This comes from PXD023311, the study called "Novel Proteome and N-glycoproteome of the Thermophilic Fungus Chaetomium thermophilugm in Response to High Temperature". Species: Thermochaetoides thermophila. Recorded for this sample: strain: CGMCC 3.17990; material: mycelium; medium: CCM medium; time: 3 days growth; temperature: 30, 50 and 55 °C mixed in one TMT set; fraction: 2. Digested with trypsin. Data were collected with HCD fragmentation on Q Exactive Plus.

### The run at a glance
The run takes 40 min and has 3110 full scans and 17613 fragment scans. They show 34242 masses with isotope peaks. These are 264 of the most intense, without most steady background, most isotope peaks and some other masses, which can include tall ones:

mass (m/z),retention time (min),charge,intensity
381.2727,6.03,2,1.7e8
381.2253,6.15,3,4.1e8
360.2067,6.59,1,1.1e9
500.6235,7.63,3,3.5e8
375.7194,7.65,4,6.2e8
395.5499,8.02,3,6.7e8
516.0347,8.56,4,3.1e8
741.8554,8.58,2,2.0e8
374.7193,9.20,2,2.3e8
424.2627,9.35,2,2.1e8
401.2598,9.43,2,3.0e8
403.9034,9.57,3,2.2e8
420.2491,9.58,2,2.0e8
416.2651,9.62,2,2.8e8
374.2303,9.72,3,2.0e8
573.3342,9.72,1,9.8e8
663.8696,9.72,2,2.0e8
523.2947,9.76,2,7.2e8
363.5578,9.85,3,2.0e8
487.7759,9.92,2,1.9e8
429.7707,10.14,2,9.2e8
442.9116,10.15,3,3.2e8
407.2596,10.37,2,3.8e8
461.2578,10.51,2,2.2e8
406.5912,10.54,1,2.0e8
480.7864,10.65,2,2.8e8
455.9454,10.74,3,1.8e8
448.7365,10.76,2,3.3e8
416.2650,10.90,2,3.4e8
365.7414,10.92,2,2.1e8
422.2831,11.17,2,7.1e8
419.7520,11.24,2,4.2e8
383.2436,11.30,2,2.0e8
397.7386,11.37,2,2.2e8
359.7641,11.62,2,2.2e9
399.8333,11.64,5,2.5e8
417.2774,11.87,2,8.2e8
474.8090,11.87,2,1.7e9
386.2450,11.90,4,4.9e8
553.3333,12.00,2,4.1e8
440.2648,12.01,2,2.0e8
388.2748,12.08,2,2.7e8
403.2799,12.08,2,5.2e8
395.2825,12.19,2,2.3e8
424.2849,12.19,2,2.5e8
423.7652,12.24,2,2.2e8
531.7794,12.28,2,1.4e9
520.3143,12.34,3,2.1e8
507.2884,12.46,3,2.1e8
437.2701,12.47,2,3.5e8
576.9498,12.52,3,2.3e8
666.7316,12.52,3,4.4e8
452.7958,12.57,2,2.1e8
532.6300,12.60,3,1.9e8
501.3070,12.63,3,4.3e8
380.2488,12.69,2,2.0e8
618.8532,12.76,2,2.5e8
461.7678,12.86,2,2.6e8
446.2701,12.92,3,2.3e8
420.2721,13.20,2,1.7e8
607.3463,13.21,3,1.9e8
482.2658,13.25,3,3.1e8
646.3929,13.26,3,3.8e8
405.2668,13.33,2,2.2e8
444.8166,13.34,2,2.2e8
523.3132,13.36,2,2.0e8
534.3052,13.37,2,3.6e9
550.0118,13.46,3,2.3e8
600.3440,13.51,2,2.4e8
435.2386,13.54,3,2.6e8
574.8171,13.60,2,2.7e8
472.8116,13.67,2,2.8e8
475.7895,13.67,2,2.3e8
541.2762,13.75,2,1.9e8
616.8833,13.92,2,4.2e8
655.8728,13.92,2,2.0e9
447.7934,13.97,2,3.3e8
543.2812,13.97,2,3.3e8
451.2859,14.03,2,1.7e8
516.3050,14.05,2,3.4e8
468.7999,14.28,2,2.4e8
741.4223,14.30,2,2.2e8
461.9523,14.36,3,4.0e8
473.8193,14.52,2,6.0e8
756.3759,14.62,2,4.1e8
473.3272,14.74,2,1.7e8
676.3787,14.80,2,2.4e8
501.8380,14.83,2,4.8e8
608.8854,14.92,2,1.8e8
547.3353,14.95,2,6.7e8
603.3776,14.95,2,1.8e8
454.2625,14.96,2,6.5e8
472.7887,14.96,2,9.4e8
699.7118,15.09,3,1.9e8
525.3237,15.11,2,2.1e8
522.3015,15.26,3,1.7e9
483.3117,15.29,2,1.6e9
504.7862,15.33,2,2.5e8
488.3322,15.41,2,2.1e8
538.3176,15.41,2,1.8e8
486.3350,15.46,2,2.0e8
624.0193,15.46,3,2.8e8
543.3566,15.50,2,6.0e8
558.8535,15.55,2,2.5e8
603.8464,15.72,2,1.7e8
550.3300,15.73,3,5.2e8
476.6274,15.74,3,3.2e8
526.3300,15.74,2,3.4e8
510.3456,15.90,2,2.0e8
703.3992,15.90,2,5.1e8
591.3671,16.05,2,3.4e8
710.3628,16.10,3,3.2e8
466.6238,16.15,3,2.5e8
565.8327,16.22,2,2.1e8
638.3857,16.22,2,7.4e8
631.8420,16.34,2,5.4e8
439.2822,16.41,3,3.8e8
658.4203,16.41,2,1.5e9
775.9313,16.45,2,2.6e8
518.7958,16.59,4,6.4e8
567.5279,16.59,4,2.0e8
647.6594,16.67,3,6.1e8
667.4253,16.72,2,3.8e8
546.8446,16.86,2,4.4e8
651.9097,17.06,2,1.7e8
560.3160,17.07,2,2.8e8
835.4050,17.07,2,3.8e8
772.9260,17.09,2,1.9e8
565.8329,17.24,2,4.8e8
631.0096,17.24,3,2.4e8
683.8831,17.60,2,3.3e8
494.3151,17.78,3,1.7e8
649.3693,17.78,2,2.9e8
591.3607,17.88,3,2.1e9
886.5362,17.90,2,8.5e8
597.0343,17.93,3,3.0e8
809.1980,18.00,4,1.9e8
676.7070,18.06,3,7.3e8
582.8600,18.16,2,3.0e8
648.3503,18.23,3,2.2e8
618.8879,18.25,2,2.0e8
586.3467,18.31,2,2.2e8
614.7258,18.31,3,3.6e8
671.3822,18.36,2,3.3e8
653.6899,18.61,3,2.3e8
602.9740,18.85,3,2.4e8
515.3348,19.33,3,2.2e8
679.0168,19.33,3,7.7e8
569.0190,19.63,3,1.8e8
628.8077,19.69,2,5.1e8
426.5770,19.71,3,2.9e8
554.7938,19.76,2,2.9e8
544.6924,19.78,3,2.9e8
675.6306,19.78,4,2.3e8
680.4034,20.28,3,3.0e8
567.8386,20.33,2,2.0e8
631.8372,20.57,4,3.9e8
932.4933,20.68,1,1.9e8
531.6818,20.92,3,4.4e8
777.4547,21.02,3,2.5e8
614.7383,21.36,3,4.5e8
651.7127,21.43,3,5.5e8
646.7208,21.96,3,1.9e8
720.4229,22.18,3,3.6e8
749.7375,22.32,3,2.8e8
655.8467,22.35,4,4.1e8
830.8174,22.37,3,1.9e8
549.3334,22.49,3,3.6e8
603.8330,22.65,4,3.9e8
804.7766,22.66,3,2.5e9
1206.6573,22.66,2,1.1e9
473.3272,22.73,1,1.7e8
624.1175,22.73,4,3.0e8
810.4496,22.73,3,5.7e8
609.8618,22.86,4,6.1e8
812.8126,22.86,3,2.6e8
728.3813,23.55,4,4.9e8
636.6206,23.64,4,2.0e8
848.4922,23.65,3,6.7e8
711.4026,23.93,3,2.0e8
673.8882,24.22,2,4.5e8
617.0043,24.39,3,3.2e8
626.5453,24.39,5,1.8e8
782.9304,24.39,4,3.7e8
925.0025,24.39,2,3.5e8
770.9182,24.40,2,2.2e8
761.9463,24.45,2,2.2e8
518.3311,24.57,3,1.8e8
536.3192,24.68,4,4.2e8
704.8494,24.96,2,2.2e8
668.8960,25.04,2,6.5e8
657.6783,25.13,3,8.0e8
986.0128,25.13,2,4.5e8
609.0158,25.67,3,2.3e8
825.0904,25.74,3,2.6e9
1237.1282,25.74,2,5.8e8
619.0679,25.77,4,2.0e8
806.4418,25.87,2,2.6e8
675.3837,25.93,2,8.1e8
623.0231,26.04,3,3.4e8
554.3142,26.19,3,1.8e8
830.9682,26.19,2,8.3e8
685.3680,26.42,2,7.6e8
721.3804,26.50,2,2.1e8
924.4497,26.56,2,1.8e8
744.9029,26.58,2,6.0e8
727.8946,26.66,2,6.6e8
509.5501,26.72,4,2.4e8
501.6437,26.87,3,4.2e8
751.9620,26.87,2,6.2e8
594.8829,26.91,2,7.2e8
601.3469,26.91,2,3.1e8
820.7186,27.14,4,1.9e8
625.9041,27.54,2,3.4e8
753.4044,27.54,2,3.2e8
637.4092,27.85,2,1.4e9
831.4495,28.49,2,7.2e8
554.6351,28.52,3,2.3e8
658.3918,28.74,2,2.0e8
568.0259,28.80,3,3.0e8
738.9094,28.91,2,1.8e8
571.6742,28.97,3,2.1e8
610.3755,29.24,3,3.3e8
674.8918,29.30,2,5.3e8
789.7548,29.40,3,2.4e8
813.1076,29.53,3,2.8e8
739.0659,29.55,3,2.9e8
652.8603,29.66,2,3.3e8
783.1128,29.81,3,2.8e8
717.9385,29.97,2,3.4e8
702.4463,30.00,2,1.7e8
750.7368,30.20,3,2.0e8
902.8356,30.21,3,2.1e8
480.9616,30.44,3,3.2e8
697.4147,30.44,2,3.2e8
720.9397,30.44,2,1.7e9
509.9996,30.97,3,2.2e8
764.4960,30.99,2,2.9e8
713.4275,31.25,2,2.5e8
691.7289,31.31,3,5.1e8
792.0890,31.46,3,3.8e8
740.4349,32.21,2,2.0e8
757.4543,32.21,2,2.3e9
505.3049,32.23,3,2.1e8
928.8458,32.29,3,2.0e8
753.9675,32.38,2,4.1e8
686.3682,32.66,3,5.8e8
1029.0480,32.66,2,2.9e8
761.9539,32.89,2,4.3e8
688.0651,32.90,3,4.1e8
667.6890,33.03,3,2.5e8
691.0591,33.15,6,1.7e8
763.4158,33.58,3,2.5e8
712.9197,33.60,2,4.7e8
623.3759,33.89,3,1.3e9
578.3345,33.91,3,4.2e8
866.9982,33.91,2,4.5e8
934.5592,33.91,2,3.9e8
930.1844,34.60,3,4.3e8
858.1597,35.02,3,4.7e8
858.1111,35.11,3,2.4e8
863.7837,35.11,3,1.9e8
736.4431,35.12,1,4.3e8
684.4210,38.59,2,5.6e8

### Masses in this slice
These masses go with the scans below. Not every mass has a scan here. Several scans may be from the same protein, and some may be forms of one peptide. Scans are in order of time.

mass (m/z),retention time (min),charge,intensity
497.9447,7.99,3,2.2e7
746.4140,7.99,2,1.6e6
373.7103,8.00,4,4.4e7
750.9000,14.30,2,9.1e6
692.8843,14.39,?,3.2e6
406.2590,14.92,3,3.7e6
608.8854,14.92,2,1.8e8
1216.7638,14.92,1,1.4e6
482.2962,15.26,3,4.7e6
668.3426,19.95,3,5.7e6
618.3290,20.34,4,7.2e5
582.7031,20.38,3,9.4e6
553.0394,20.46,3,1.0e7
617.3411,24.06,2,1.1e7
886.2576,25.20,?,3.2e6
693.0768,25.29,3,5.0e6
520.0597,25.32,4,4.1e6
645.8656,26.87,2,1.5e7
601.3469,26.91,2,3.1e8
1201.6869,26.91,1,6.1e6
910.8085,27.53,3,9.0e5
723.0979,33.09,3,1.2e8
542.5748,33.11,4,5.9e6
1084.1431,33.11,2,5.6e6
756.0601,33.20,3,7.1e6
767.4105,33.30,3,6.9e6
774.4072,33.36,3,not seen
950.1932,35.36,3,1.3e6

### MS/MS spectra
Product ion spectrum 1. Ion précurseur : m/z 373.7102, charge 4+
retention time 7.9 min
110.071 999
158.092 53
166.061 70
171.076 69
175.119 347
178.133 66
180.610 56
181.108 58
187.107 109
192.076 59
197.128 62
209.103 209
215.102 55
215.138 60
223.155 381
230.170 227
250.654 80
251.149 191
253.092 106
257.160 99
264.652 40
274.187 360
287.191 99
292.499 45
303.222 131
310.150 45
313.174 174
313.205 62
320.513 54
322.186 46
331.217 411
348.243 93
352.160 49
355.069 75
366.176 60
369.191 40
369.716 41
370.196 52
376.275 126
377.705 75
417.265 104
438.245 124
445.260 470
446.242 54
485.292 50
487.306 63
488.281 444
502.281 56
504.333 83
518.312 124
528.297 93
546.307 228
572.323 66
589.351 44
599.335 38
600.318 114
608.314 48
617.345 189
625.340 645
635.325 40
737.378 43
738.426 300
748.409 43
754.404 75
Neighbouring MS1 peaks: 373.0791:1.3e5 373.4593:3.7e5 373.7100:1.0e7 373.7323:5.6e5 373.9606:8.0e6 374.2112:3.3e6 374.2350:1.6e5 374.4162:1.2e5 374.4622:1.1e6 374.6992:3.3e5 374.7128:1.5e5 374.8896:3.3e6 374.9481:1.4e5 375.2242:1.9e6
Peak labels:
175.119 y1
274.187 y2
488.281 y4
625.340 y5
313.174 y5++
738.426 y6
369.716 y6++
438.245 y7++
292.499 y7+++
331.217 b1
445.260 b2
546.307 b3
617.345 b4
754.404 b5
377.705 b5++
158.092 y1-NH3
257.160 y2-NH3
608.314 y5-NH3
528.297 b3-H2O
599.335 b4-H2O
600.318 b4-NH3
737.378 b5-NH3
369.191 b5-NH3++
303.222 a1
417.265 a2
518.312 a3
589.351 a4
181.108 internal AH-CO
187.107 internal DV-CO
209.103 internal AH
215.102 internal DV
223.155 internal HI-CO
251.149 internal HI
253.092 internal HD
310.150 internal TAH
322.186 internal AHI
352.160 internal HDV
366.176 internal IHD
110.071 H immonium
230.170 tag ion
Putative peptide: [+229.1629]-TNTAHIHDVVR
Chance of being right: 99%
Lower-ranked matches: none found

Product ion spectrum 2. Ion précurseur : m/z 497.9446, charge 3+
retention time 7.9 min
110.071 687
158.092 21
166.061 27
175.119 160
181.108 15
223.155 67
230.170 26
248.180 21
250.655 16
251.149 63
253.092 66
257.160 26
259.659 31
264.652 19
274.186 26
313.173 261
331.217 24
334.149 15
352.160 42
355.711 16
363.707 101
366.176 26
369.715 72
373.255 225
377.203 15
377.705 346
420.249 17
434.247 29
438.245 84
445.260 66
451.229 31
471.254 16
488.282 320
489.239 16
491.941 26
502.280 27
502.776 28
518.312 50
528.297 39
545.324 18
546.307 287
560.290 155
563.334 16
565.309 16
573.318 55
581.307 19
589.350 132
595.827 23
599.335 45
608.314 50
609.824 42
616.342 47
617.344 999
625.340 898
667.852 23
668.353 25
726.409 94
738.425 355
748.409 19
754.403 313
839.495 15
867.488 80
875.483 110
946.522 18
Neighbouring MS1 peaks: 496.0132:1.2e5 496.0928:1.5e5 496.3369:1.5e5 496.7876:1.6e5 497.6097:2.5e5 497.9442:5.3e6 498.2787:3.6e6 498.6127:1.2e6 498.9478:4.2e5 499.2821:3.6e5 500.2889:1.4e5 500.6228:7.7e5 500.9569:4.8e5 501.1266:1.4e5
The same neutral mass as scan 1, in a different charge state and at about the same time. Shared peaks include that scan's y1, y2, y4, y5, y5++, y6, y6++ and y7++.
Peak labels:
175.119 y1
274.186 y2
373.255 y3
488.282 y4
625.340 y5
313.173 y5++
738.425 y6
369.715 y6++
875.483 y7
438.245 y7++
946.522 y8
581.307 y10++
331.217 b1
445.260 b2
546.307 b3
617.344 b4
754.403 b5
377.705 b5++
867.488 b6
434.247 b6++
502.776 b7++
560.290 b8++
609.824 b9++
158.092 y1-NH3
257.160 y2-NH3
471.254 y4-NH3
608.314 y5-NH3
528.297 b3-H2O
599.335 b4-H2O
518.312 a3
589.350 a4
726.409 a5
839.495 a6
491.941 parent-H2O+++
223.155 internal HI-CO
251.149 internal HI
253.092 internal HD
352.160 internal HDV
366.176 internal IHD
451.229 internal HDVV
110.071 H immonium
230.170 tag ion
Putative peptide: [+229.1629]-TNTAHIHDVVR
Chance of being right: 99%
Lower-ranked matches: none found

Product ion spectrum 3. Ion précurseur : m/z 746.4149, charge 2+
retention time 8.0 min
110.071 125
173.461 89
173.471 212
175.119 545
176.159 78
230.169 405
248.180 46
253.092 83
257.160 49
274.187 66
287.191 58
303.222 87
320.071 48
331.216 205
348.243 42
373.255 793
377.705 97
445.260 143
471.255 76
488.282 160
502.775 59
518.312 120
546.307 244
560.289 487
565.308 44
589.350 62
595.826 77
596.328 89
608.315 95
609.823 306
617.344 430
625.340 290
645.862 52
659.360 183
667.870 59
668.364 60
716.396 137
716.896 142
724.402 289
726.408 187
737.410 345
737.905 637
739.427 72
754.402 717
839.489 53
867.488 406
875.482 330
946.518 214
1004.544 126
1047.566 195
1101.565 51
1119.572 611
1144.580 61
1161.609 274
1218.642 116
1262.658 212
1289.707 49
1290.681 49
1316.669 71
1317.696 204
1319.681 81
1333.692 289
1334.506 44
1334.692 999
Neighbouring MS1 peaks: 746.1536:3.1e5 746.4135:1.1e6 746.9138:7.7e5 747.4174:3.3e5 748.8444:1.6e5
Same neutral mass as scan 2, at another charge and at about the same time. Shared peaks include scan 2's b9++, y1, y2, y3, y4, y5, y7 and y8.
Peak labels:
175.119 y1
274.187 y2
373.255 y3
488.282 y4
625.340 y5
875.482 y7
946.518 y8
1047.566 y9
1161.609 y10
331.216 b1
445.260 b2
546.307 b3
617.344 b4
754.402 b5
377.705 b5++
867.488 b6
1004.544 b7
502.775 b7++
1119.572 b8
560.289 b8++
1218.642 b9
609.823 b9++
1317.696 b10
659.360 b10++
257.160 y2-NH3
471.255 y4-NH3
608.315 y5-NH3
1144.580 y10-NH3
1101.565 b8-H2O
303.222 a1
518.312 a3
589.350 a4
726.408 a5
839.489 a6
1289.707 a10
737.410 parent-H2O++
737.905 parent-NH3++
253.092 internal HD
110.071 H immonium
230.169 tag ion
Putative peptide: [+229.1629]-TNTAHIHDVVR
Chance of being right: 99%
Lower-ranked matches: none found

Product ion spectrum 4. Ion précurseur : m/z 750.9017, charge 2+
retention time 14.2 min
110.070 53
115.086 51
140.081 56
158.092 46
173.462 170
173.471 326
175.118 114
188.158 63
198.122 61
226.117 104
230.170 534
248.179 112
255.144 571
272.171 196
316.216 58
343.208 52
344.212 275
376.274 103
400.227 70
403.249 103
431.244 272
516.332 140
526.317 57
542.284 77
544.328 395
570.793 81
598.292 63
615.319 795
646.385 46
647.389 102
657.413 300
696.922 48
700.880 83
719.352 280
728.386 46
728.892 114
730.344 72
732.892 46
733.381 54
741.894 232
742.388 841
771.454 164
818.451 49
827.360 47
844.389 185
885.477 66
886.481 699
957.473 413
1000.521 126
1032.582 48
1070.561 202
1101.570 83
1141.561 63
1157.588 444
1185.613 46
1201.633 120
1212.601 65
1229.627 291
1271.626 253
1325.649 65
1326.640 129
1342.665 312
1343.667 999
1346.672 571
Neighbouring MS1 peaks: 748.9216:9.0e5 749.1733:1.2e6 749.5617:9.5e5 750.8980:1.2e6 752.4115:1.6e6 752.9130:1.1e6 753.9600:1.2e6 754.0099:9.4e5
Peak labels:
175.118 y1
272.171 y2
343.208 y3
400.227 y4
615.319 y6
730.344 y7
844.389 y8
957.473 y9
1070.561 y10
1157.588 y11
344.212 b1
431.244 b2
544.328 b3
657.413 b4
771.454 b5
886.481 b6
1000.521 b7
1101.570 b8
1229.627 b10
158.092 y1-NH3
255.144 y2-NH3
598.292 y6-NH3
827.360 y8-NH3
526.317 b3-H2O
1141.561 b9-NH3
1212.601 b10-NH3
316.216 a1
403.249 a2
516.332 a3
1201.633 a10
741.894 parent-H2O++
742.388 parent-NH3++
226.117 internal GAP
230.170 tag ion
Putative peptide: [+229.1629]-NSILNDNTGAPR
Chance of being right: 99%
Lower-ranked matches: none found

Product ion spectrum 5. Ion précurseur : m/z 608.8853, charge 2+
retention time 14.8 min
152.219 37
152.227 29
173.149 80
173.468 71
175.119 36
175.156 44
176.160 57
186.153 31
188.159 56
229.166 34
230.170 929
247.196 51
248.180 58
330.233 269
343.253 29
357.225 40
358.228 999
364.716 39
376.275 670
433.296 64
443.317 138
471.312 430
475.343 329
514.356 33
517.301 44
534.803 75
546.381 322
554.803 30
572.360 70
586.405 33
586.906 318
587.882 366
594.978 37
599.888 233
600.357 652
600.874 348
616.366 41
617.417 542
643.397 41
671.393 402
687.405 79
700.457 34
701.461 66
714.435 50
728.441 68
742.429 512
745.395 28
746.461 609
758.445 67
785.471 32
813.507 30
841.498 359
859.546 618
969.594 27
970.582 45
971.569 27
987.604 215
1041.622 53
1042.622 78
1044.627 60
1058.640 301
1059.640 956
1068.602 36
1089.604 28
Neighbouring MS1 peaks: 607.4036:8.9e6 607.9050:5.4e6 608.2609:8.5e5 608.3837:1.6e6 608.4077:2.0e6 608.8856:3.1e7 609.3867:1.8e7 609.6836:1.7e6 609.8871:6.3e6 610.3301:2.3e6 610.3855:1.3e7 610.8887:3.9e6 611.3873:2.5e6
Peak labels:
376.275 y1
475.343 y2
546.381 y3
617.417 y4
746.461 y5
859.546 y6
358.228 b1
471.312 b2
600.357 b3
671.393 b4
742.429 b5
841.498 b6
330.233 a1
443.317 a2
572.360 a3
643.397 a4
714.435 a5
813.507 a6
230.170 tag ion
Putative peptide: [+229.1629]-QIEAAVK[+229.1629]
Chance of being right: 99%
Lower-ranked matches: none found

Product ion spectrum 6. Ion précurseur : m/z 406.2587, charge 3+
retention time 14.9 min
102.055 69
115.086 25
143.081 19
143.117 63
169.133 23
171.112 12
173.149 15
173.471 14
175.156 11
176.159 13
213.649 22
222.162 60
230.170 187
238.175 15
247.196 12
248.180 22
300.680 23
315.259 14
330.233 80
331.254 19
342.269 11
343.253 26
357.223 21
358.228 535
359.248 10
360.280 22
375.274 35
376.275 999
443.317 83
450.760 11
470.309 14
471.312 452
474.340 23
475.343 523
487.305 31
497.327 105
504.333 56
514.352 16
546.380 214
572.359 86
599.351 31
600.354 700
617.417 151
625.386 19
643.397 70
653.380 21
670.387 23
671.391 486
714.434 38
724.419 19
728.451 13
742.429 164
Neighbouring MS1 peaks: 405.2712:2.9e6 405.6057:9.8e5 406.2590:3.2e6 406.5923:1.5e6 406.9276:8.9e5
Same neutral mass as scan 5, at another charge and at about the same time. Shared peaks include scan 5's b2, b3, b4, b5, y1, y2, y3 and y4.
Peak labels:
376.275 y1
475.343 y2
238.175 y2++
546.380 y3
617.417 y4
358.228 b1
471.312 b2
600.354 b3
671.391 b4
742.429 b5
359.248 y1-NH3
728.451 y5-H2O
653.380 b4-H2O
724.419 b5-H2O
330.233 a1
443.317 a2
572.359 a3
643.397 a4
714.434 a5
115.086 internal AA-CO
143.081 internal AA
143.117 internal AV-CO
171.112 internal AV
102.055 E immonium
230.170 tag ion
Putative peptide: [+229.1629]-QIEAAVK[+229.1629]
Chance of being right: 99%
Lower-ranked matches: none found

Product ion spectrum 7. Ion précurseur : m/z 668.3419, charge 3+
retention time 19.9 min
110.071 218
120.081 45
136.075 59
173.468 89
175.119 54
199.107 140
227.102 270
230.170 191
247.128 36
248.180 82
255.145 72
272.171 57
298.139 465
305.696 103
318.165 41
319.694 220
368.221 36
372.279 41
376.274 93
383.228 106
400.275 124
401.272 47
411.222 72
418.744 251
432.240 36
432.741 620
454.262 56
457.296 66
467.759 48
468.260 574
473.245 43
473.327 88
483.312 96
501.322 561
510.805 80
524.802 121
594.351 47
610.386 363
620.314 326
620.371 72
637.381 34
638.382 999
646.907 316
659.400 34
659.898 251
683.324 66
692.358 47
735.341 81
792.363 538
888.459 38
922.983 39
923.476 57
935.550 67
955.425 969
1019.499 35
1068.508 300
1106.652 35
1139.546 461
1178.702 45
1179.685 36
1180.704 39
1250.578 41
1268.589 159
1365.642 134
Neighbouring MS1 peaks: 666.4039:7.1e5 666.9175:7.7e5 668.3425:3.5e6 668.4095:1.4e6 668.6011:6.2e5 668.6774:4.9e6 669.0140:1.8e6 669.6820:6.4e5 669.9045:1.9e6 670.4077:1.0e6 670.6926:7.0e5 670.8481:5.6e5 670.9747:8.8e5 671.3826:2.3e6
Peak labels:
175.119 y1
272.171 y2
473.245 y4
620.314 y5
735.341 y6
792.363 y7
955.425 y8
1068.508 y9
1139.546 y10
1268.589 y11
1365.642 y12
683.324 y12++
400.275 b2
501.322 b3
638.382 b4
319.694 b4++
368.221 b5++
432.741 b6++
468.260 b7++
524.802 b8++
692.358 b11++
255.145 y2-NH3
1250.578 y11-H2O
483.312 b3-H2O
620.371 b4-H2O
372.279 a2
473.327 a3
610.386 a4
199.107 internal PE-CO
227.102 internal PE
298.139 internal PEA
411.222 internal PEAI
110.071 H immonium
120.081 F immonium
136.075 Y immonium
230.170 tag ion
Putative peptide: [+229.1629]-GLTHPEAIYGDFNSPR
Chance of being right: 99%
Lower-ranked matches: none found

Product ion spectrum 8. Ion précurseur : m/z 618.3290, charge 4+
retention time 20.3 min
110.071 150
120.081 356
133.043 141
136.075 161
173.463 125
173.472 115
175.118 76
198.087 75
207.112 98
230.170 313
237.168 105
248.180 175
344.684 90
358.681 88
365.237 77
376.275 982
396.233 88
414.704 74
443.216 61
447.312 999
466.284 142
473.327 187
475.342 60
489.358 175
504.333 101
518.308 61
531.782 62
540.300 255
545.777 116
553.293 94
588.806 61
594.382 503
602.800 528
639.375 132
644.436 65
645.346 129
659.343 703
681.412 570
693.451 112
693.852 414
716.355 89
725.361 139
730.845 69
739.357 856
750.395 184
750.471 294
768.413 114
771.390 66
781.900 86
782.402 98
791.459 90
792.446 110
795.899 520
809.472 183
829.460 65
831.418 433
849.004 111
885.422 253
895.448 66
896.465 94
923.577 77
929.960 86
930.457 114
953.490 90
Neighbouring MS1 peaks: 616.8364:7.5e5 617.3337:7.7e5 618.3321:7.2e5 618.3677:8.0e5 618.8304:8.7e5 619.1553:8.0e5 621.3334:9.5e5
Peak labels:
376.275 y1
447.312 y2
594.382 y3
681.412 y4
809.472 y5
540.300 b2
639.375 b3
768.413 b4
896.465 b5
953.490 b6
545.777 b7++
602.800 b8++
659.343 b9++
739.357 b10++
795.899 b11++
831.418 b12++
895.448 b13++
791.459 y5-H2O
792.446 y5-NH3
396.233 y5-H2O++
750.395 b4-H2O
730.845 b10-NH3++
929.960 b14-H2O++
930.457 b14-NH3++
365.237 a1
110.071 H immonium
120.081 F immonium
133.043 C(cam) immonium
136.075 Y immonium
230.170 tag ion
Putative peptide: [+229.1629]-YFVEQGHNIC[+57.0215]LAQSFAK[+229.1629]
Chance of being right: 99%
Lower-ranked matches: none found

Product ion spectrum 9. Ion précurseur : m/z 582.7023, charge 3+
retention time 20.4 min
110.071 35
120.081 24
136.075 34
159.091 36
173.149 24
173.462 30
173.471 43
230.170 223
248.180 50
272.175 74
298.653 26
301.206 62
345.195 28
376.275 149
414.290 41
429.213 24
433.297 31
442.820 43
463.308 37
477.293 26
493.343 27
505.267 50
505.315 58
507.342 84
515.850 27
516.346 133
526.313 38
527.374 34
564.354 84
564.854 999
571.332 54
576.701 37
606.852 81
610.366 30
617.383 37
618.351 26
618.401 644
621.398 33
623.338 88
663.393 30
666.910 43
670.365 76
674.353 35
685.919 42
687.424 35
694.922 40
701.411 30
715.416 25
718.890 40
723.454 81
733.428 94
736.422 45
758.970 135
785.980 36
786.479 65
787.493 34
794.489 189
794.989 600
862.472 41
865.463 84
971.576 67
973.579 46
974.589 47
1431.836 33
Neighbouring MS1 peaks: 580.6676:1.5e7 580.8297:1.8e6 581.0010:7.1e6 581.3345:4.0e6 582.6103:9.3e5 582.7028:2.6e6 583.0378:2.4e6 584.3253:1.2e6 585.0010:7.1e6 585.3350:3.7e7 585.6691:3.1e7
Peak labels:
376.275 y1
505.315 y2
618.401 y3
733.428 y4
862.472 y5
610.366 y6++
666.910 y7++
723.454 y8++
301.206 b1
414.290 b2
527.374 b3
442.820 b4++
507.342 b5++
564.854 b6++
621.398 b7++
685.919 b8++
715.416 y4-H2O
576.701 parent-H2O+++
230.170 tag ion
Putative peptide: [+229.1629]-ALLK[+229.1629]EN[+0.9840]LEK[+229.1629]
Chance of being right: 99%
Lower-ranked matches: none found

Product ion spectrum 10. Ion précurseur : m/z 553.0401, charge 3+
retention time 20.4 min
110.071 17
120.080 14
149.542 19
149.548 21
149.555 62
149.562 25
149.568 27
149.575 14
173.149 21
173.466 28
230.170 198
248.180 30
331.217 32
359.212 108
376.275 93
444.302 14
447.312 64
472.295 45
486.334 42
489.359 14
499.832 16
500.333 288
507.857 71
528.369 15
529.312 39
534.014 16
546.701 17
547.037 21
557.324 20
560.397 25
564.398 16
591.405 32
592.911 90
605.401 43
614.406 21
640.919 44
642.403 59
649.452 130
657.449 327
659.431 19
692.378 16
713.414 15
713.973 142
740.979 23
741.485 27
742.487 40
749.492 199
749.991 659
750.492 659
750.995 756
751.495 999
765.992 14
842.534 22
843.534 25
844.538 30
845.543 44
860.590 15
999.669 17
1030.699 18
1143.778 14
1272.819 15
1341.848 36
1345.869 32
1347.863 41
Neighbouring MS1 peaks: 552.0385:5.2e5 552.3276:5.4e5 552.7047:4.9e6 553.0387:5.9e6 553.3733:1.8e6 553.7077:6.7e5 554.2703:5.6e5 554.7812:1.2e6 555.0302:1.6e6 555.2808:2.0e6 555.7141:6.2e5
Peak labels:
376.275 y1
447.312 y2
560.397 y3
657.449 y4
507.857 y5++
564.398 y6++
592.911 y7++
649.452 y8++
359.212 b1
472.295 b2
529.312 b3
642.403 b4
500.333 b5++
605.401 b7++
640.919 b8++
331.217 a1
444.302 a2
614.406 a4
546.701 parent-H2O+++
528.369 internal GIK[+229.1629]
230.170 tag ion
547.037 parent-H2O+++ isotope
Putative peptide: [+229.1629]-ELGIK[+229.1629]PLAK[+229.1629] picked at isotope +1
Chance of being right: 99%
Lower-ranked matches: none found

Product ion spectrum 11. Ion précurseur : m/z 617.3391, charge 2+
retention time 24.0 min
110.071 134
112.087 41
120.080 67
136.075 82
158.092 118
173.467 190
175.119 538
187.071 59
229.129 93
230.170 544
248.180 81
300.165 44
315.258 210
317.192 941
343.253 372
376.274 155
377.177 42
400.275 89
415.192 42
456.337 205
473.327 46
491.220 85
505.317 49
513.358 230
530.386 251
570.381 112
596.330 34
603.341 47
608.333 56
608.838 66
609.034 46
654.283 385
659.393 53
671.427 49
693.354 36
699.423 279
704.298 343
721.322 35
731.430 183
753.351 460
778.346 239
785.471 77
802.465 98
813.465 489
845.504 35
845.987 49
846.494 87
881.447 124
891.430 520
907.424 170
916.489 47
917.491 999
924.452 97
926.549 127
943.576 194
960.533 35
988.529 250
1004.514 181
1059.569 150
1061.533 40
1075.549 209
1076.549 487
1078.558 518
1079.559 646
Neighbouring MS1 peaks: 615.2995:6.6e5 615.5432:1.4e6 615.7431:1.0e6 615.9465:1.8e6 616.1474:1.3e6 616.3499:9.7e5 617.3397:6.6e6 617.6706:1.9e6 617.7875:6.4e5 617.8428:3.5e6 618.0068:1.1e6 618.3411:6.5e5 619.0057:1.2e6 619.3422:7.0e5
Peak labels:
175.119 y1
317.192 y3
721.322 y6
778.346 y7
891.430 y8
343.253 b1
456.337 b2
513.358 b3
731.430 b4
802.465 b5
917.491 b6
988.529 b7
1059.569 b8
158.092 y1-NH3
229.129 y2-NH3
300.165 y3-NH3
415.192 y4-NH3
704.298 y6-NH3
315.258 a1
960.533 a7
608.333 parent-H2O++
187.071 internal AD
112.087 R-NH3 immonium
230.170 tag ion
608.838 parent-H2O++ isotope
Putative peptide: [+229.1629]-ILGW[+31.9898]ADAAR
Chance of being right: 90%
Lower-ranked matches: none found

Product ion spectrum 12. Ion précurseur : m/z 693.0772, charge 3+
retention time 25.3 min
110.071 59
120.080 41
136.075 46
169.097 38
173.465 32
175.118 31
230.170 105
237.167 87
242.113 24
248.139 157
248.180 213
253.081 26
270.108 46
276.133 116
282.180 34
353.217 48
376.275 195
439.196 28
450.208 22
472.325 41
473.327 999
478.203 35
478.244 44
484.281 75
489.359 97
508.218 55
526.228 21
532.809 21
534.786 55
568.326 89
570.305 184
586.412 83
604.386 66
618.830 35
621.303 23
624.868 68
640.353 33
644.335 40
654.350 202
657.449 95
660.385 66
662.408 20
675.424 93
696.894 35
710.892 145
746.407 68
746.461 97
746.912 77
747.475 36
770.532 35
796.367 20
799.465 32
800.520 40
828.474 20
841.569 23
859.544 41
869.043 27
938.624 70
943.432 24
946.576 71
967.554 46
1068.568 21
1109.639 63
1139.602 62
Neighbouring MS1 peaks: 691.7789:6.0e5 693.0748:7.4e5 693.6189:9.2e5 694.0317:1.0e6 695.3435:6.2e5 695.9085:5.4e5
Peak labels:
376.275 y1
473.327 y2
237.167 y2++
586.412 y3
657.449 y4
770.532 y5
841.569 y6
938.624 y7
478.244 b6++
1068.568 b7
534.786 b7++
1139.602 b8
570.305 b8++
618.830 b9++
654.350 b10++
710.892 b11++
746.407 b12++
169.097 internal PA
282.180 internal IAP
353.217 internal IAPA
110.071 H immonium
120.080 F immonium
230.170 tag ion
746.912 b12++ isotope
Putative peptide: [+229.1629]-DPAH[+57.0215]FTIAPALAIPK[+229.1629]
Chance of being right: 40%
Lower-ranked matches: [+229.1629]-D[+57.0215]PAHFTIAPALAIPK[+229.1629] (prob. 30%)
The site of the modification is ambiguous.

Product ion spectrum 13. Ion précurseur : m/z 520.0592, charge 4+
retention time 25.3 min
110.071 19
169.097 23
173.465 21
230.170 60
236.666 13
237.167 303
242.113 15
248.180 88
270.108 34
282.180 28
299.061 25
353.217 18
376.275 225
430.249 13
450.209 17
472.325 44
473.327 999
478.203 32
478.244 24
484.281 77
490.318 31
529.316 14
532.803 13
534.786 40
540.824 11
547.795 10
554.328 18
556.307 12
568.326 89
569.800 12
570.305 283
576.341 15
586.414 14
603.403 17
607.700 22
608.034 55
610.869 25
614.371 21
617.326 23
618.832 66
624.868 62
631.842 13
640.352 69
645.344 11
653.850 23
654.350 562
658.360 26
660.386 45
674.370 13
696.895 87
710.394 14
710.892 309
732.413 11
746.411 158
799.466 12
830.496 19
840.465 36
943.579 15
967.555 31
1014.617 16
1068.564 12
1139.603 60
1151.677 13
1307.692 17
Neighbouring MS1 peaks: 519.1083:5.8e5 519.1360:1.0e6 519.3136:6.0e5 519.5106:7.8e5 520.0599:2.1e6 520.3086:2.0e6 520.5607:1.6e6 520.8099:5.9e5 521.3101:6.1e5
Peak labels:
376.275 y1
473.327 y2
237.167 y2++
586.414 y3
478.244 b6++
1068.564 b7
534.786 b7++
1139.603 b8
570.305 b8++
618.832 b9++
1307.692 b10
654.350 b10++
710.892 b11++
746.411 b12++
645.344 b10-H2O++
169.097 internal PA
282.180 internal IAP
353.217 internal IAPA
110.071 H immonium
230.170 tag ion
Putative peptide: [+229.1629]-DPAH[+57.0215]FTIAPALAIPK[+229.1629]
Chance of being right: 45%
Lower-ranked matches: [+229.1629]-D[+57.0215]PAHFTIAPALAIPK[+229.1629] (prob. 25%)
The site of the modification is ambiguous.

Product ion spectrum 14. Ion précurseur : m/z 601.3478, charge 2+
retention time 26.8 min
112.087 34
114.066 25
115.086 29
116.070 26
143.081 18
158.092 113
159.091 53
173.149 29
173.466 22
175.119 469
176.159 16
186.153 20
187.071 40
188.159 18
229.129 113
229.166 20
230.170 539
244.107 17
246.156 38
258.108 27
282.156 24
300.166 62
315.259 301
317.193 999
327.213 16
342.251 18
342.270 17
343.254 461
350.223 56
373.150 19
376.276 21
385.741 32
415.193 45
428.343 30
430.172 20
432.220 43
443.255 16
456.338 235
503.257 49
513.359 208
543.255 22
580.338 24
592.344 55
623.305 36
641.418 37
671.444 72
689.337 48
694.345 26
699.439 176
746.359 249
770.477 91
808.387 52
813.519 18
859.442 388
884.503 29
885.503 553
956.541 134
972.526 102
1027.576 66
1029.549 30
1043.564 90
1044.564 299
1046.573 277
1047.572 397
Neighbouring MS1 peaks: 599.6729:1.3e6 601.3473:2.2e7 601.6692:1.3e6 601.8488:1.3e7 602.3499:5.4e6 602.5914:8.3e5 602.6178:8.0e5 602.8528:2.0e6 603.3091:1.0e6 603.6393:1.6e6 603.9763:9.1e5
Compared with scan 11, this peptide measures about 31.98 Da lighter. The peaks in common include scan 11's b1, b2, b3, y1 and y3. Shifted by that mass: that scan's b4 to 699.439, b5 to 770.477, b6 to 885.503, b7 to 956.541, b8 to 1027.576.
Peak labels:
175.119 y1
246.156 y2
317.193 y3
432.220 y4
503.257 y5
689.337 y6
746.359 y7
859.442 y8
343.254 b1
456.338 b2
513.359 b3
699.439 b4
770.477 b5
885.503 b6
956.541 b7
1027.576 b8
158.092 y1-NH3
229.129 y2-NH3
300.166 y3-NH3
415.193 y4-NH3
315.259 a1
428.343 a2
671.444 a4
592.344 parent-H2O++
115.086 internal AA-CO
143.081 internal AA
187.071 internal AD
244.107 internal GW
258.108 internal ADA
373.150 internal WAD
430.172 internal GWAD
112.087 R-NH3 immonium
159.091 W immonium
230.170 tag ion
Putative peptide: [+229.1629]-ILGWADAAR
Chance of being right: 99%
Lower-ranked matches: none found

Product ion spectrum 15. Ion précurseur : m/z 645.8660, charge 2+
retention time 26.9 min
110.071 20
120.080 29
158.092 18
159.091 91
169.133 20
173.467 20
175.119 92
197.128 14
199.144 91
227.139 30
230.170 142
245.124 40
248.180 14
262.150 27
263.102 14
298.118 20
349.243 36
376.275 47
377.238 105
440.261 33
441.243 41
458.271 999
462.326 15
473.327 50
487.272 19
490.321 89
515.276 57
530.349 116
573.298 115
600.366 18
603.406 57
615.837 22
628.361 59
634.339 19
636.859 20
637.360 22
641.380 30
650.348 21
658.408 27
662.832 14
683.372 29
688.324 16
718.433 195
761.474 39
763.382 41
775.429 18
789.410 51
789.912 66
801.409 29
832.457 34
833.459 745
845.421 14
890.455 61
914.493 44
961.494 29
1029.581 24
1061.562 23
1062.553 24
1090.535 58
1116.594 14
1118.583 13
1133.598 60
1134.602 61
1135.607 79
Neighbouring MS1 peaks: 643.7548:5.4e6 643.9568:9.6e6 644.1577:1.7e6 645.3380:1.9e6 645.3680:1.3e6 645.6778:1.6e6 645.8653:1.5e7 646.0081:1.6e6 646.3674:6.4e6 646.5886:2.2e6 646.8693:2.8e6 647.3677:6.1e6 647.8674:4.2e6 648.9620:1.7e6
Peak labels:
175.119 y1
262.150 y2
458.271 y4
573.298 y5
688.324 y6
801.409 y7
914.493 y8
377.238 b1
490.321 b2
603.406 b3
718.433 b4
833.459 b5
1029.581 b7
158.092 y1-NH3
245.124 y2-NH3
440.261 y4-H2O
441.243 y4-NH3
349.243 a1
462.326 a2
636.859 parent-H2O++
169.133 internal PV-CO
197.128 internal PV
120.080 F immonium
230.170 tag ion
637.360 parent-H2O++ isotope
Putative peptide: [+229.1629]-FLLDDPVSR
Chance of being right: 99%
Lower-ranked matches: none found
Looks chimeric with: [+229.1629]-GNNIFDAEWQGPK[+229.1629] [z=3] - y1 376.275, y2 473.327, b3 515.276, y3 530.349, b4 628.361, y4 658.408, b5 775.429, b6 890.455, b7 961.494, b8 1090.535

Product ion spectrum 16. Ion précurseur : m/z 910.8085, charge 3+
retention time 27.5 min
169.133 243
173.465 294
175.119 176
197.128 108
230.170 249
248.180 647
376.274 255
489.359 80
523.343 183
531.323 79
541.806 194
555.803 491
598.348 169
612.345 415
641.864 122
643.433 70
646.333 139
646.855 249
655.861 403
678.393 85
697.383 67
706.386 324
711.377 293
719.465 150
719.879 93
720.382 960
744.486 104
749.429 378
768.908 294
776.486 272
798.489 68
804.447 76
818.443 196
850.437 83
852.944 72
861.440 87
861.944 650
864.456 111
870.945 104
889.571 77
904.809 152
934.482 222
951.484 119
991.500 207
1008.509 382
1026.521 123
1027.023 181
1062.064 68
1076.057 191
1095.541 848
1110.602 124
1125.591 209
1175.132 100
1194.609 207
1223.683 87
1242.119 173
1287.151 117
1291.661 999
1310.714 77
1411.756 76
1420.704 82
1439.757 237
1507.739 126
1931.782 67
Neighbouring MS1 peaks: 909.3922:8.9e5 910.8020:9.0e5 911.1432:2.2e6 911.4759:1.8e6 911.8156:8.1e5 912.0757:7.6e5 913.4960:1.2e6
Peak labels: none made
Putative peptide: none found

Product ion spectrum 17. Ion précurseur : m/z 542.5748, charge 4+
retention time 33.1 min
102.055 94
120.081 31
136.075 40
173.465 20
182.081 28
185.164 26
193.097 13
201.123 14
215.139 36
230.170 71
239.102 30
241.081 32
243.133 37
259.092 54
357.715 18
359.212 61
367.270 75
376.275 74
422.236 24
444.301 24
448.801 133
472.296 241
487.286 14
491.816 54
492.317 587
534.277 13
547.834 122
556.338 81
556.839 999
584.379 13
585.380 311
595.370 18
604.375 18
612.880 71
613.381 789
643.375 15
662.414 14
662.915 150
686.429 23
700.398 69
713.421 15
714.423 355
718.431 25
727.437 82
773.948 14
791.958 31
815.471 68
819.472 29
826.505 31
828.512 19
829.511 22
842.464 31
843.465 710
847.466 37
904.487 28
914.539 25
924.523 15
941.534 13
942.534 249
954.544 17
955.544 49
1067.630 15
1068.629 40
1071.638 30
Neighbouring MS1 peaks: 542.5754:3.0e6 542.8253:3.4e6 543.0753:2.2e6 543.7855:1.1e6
Peak labels:
376.275 y1
367.270 y2++
448.801 y3++
492.317 y4++
556.839 y5++
613.381 y6++
662.915 y7++
727.437 y8++
791.958 y9++
359.212 b1
472.296 b2
585.380 b3
714.423 b4
843.465 b5
942.534 b6
547.834 y5-H2O++
604.375 y6-H2O++
718.431 y8-H2O++
924.523 b6-H2O
444.301 a2
686.429 a4
815.471 a5
914.539 a6
215.139 internal IE-CO
241.081 internal EE-H2O
243.133 internal IE
259.092 internal EE
102.055 E immonium
136.075 Y immonium
230.170 tag ion
Putative peptide: [+229.1629]-ELIEEVIESYK[+229.1629]K[+229.1629]
Chance of being right: 99%
Lower-ranked matches: none found

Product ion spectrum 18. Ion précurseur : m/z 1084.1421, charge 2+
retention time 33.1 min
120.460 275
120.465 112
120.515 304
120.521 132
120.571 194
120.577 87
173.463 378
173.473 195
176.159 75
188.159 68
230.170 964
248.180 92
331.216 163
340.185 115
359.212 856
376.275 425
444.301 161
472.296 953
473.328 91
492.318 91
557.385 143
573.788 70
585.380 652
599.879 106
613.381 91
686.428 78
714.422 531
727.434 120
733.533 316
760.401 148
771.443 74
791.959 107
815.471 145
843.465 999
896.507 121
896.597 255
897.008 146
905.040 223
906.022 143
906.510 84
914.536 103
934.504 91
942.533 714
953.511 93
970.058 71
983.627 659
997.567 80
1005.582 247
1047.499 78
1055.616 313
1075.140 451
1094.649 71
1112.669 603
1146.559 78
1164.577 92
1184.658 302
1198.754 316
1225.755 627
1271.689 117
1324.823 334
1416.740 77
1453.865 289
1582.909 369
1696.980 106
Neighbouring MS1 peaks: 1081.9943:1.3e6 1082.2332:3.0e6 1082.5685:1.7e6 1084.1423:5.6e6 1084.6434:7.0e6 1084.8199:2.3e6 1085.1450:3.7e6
Same neutral mass as scan 17, in a different charge state and at about the same time. Shared peaks include scan 17's b3, b4, b5, b6, y1, y6++, y8++ and y9++.
Peak labels:
376.275 y1
733.533 y2
896.597 y3
983.627 y4
1112.669 y5
1225.755 y6
613.381 y6++
1324.823 y7
1453.865 y8
727.434 y8++
1582.909 y9
791.959 y9++
905.040 y11++
359.212 b1
472.296 b2
585.380 b3
714.422 b4
843.465 b5
942.533 b6
1055.616 b7
1184.658 b8
1271.689 b9
896.507 b11++
1094.649 y5-H2O
1416.740 b10-H2O
331.216 a1
444.301 a2
557.385 a3
686.428 a4
815.471 a5
914.536 a6
1075.140 parent-H2O++
230.170 tag ion
897.008 b11++ isotope
Putative peptide: [+229.1629]-ELIEEVIESYK[+229.1629]K[+229.1629]
Chance of being right: 99%
Lower-ranked matches: none found

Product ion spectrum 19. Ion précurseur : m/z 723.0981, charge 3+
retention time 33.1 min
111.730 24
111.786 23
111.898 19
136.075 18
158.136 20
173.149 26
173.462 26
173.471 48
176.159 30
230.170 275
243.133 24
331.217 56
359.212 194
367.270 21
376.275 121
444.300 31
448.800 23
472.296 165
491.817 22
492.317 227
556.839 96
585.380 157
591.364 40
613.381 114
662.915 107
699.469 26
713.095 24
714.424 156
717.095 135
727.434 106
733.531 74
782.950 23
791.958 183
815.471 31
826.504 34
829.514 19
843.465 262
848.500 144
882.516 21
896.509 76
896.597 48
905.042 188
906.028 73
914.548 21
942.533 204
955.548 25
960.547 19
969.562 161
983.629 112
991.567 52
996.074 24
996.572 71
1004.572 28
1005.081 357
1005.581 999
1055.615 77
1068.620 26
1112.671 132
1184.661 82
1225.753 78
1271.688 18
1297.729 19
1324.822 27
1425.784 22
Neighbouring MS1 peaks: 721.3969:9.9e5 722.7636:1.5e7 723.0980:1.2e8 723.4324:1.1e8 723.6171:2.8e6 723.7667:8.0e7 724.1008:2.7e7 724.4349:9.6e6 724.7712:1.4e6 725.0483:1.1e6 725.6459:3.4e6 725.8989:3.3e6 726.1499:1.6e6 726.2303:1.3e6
Same neutral mass as scan 17, in a different charge state and at about the same time. Shared peaks include that scan's y2++, y3++, y4++, y5++, y6++, y7++, y8++ and y9++.
Peak labels:
376.275 y1
733.531 y2
367.270 y2++
896.597 y3
448.800 y3++
983.629 y4
492.317 y4++
1112.671 y5
556.839 y5++
1225.753 y6
613.381 y6++
1324.822 y7
662.915 y7++
727.434 y8++
791.958 y9++
848.500 y10++
905.042 y11++
359.212 b1
472.296 b2
585.380 b3
714.424 b4
843.465 b5
942.533 b6
1055.615 b7
1184.661 b8
1271.688 b9
896.509 b11++
782.950 y9-H2O++
331.217 a1
444.300 a2
815.471 a5
717.095 parent-H2O+++
243.133 internal IE
136.075 Y immonium
230.170 tag ion
Putative peptide: [+229.1629]-ELIEEVIESYK[+229.1629]K[+229.1629]
Chance of being right: 99%
Lower-ranked matches: none found

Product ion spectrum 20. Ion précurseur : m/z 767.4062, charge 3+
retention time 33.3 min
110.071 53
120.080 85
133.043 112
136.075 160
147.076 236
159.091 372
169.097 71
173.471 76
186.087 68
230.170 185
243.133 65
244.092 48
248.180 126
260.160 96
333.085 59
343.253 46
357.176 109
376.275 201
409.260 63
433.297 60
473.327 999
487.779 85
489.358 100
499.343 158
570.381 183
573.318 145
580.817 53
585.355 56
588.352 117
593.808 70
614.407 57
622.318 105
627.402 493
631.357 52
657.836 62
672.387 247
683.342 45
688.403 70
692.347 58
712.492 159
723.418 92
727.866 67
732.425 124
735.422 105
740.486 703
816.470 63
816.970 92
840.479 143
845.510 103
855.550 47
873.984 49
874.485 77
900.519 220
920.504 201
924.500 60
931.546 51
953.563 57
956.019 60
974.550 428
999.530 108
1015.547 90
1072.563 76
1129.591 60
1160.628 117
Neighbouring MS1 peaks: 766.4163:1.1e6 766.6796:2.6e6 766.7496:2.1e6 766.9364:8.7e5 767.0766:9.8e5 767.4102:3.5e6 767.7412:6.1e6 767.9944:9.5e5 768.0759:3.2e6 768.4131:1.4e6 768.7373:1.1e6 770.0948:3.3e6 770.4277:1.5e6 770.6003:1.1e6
Peak labels:
147.076 y1
260.160 y2
343.253 b1
499.343 b3
570.381 b4
627.402 b5
740.486 b6
900.519 b7
1015.547 b8
1072.563 b9
1129.591 b10
243.133 y2-NH3
357.176 y3-NH3
712.492 a6
186.087 internal GGA
333.085 internal C[+57.0215]N[+0.9840]G
133.043 C(cam) immonium
230.170 tag ion
Putative peptide: [+229.1629]-IGVAGIC[+57.0215]N[+0.9840]GGGGASALVIENLQ
Chance of being right: 99%
Lower-ranked matches: none found

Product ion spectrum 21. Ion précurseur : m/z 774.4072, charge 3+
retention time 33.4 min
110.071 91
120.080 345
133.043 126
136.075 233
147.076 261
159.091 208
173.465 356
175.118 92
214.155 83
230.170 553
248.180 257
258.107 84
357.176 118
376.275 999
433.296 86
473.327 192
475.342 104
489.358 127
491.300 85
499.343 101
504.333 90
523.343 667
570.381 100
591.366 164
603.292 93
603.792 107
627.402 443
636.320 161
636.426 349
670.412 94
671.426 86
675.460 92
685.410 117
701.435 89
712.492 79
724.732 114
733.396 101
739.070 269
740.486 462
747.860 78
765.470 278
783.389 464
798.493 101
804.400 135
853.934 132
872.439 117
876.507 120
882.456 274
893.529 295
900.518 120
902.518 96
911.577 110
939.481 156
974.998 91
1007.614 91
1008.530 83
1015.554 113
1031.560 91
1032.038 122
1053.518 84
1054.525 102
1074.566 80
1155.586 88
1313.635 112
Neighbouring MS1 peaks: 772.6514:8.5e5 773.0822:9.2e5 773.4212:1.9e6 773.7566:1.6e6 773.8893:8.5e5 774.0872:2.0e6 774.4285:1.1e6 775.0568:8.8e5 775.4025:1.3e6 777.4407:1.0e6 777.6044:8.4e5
Peak labels:
147.076 y1
1008.530 y9
499.343 b3
570.381 b4
627.402 b5
740.486 b6
900.518 b7
357.176 y3-NH3
712.492 a6
133.043 C(cam) immonium
230.170 tag ion
Putative peptide: [+229.1629]-IGVAGIC[+57.0215]NGGGGASALVIENLQ with a sodium ion in place of a proton (+21.982 Da) (unlocalised)
Chance of being right: 40%
Lower-ranked matches: none found

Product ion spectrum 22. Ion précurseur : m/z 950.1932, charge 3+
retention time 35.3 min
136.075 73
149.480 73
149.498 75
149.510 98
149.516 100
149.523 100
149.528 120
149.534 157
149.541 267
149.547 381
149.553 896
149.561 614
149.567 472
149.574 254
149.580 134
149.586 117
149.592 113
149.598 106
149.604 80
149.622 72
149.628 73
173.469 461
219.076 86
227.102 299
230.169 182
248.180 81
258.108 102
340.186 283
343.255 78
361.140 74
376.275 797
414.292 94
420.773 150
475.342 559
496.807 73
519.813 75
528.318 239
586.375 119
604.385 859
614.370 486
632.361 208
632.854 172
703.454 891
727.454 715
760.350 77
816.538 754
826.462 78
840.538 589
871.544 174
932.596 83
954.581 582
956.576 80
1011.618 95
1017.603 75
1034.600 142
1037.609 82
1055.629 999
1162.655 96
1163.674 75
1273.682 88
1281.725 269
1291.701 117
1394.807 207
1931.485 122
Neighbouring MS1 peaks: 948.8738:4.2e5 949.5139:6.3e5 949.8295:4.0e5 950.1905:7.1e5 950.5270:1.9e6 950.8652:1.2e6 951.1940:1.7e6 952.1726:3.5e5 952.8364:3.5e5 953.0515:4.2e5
Peak labels:
376.275 y1
475.342 y2
604.385 y3
703.454 y4
816.538 y5
1034.600 y6
1162.655 y7
1291.701 y8
343.255 b1
414.292 b2
614.370 b4
727.454 b5
840.538 b6
954.581 b7
1055.629 b8
1281.725 b10
1394.807 b11
586.375 y3-H2O
1037.609 b8-H2O
227.102 internal PE
258.108 internal EQ
340.186 internal PEL
760.350 internal PELYEQ
136.075 Y immonium
230.169 tag ion
Putative peptide: [+229.1629]-IAAEILNTPELYEQW[+31.9898]LVEVK[+229.1629]
Chance of being right: 90%
Lower-ranked matches: none found

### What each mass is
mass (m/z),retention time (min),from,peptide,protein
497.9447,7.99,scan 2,[+229.1629]-TNTAHIHDVVR,NAD-dependent epimerase/dehydratase domain-containing protein (G0SDY4)
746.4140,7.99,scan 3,[+229.1629]-TNTAHIHDVVR,NAD-dependent epimerase/dehydratase domain-containing protein (G0SDY4)
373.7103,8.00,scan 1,[+229.1629]-TNTAHIHDVVR,NAD-dependent epimerase/dehydratase domain-containing protein (G0SDY4)
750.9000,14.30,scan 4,[+229.1629]-NSILNDNTGAPR,ubiquitinyl hydrolase 1 (G0SEF8)
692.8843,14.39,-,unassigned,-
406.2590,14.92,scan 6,[+229.1629]-QIEAAVK[+229.1629],Aspartate aminotransferase (G0RYU4)
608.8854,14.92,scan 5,[+229.1629]-QIEAAVK[+229.1629],Aspartate aminotransferase (G0RYU4)
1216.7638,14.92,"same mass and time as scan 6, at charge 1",[+229.1629]-QIEAAVK[+229.1629],Aspartate aminotransferase (G0RYU4)
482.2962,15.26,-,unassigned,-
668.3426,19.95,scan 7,[+229.1629]-GLTHPEAIYGDFNSPR,ubiquitinyl hydrolase 1 (G0SEF8)
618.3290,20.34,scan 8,[+229.1629]-YFVEQGHNIC[+57.0215]LAQSFAK[+229.1629],Aspartate aminotransferase (G0RYU4)
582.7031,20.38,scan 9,[+229.1629]-ALLK[+229.1629]EN[+0.9840]LEK[+229.1629],Aspartate aminotransferase (G0RYU4)
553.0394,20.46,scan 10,[+229.1629]-ELGIK[+229.1629]PLAK[+229.1629] picked at isotope +1,acetyl-CoA C-acetyltransferase (G0SBV1)
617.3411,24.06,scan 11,[+229.1629]-ILGW[+31.9898]ADAAR,acetyl-CoA C-acetyltransferase (G0SBV1)
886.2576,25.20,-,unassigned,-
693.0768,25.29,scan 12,[+229.1629]-DPAH[+57.0215]FTIAPALAIPK[+229.1629] (only a guess),"acetyl-CoA C-acetyltransferase (G0SBV1), if the peptide is right"
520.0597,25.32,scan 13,[+229.1629]-DPAH[+57.0215]FTIAPALAIPK[+229.1629] (only a guess),"acetyl-CoA C-acetyltransferase (G0SBV1), if the peptide is right"
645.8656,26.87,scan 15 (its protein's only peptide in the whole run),[+229.1629]-FLLDDPVSR,UBX domain-containing protein (G0SC40) (rests on one peptide)
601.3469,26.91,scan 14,[+229.1629]-ILGWADAAR,acetyl-CoA C-acetyltransferase (G0SBV1)
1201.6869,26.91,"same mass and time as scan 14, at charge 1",[+229.1629]-ILGWADAAR,acetyl-CoA C-acetyltransferase (G0SBV1)
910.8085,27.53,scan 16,unassigned,-
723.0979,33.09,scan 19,[+229.1629]-ELIEEVIESYK[+229.1629]K[+229.1629],NAD-dependent epimerase/dehydratase domain-containing protein (G0SDY4)
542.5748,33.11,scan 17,[+229.1629]-ELIEEVIESYK[+229.1629]K[+229.1629],NAD-dependent epimerase/dehydratase domain-containing protein (G0SDY4)
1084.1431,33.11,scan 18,[+229.1629]-ELIEEVIESYK[+229.1629]K[+229.1629],NAD-dependent epimerase/dehydratase domain-containing protein (G0SDY4)
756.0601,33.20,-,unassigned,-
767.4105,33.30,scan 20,[+229.1629]-IGVAGIC[+57.0215]N[+0.9840]GGGGASALVIENLQ,acetyl-CoA C-acetyltransferase (G0SBV1)
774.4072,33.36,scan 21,"[+229.1629]-IGVAGIC[+57.0215]NGGGGASALVIENLQ, carrying a sodium ion in place of a proton (+21.982 Da) at an undetermined site (only a guess)","acetyl-CoA C-acetyltransferase (G0SBV1), if the peptide is right"
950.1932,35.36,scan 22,[+229.1629]-IAAEILNTPELYEQW[+31.9898]LVEVK[+229.1629],Aspartate aminotransferase (G0RYU4)

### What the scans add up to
- Scans 1, 2, 3, 17, 18 and 19: 2 peptides of NAD-dependent epimerase/dehydratase domain-containing protein (CTHT_0053440, G0SDY4, Chaetomium thermophilum). These scans cover residues 215-225 and 360-371 of its 376 residues.
- Scans 4 and 7: 2 peptides of ubiquitinyl hydrolase 1 (CTHT_0063590, G0SEF8, Chaetomium thermophilum). These scans cover residues 785-800 and 862-873 of its 1016 residues.
- Scans 5, 6, 8, 9 and 22: 4 peptides of Aspartate aminotransferase (CTHT_0000600, G0RYU4, Chaetomium thermophilum). These scans cover residues 219-225, 254-270, 317-336 and 347-355 of its 421 residues.
- Scans 10, 11, 14 and 20: 3 peptides of acetyl-CoA C-acetyltransferase (CTHT_0054890, G0SBV1, Chaetomium thermophilum). These scans cover residues 271-288 and 377-398 of its 398 residues. Scans 12, 13 and 21 may belong here too.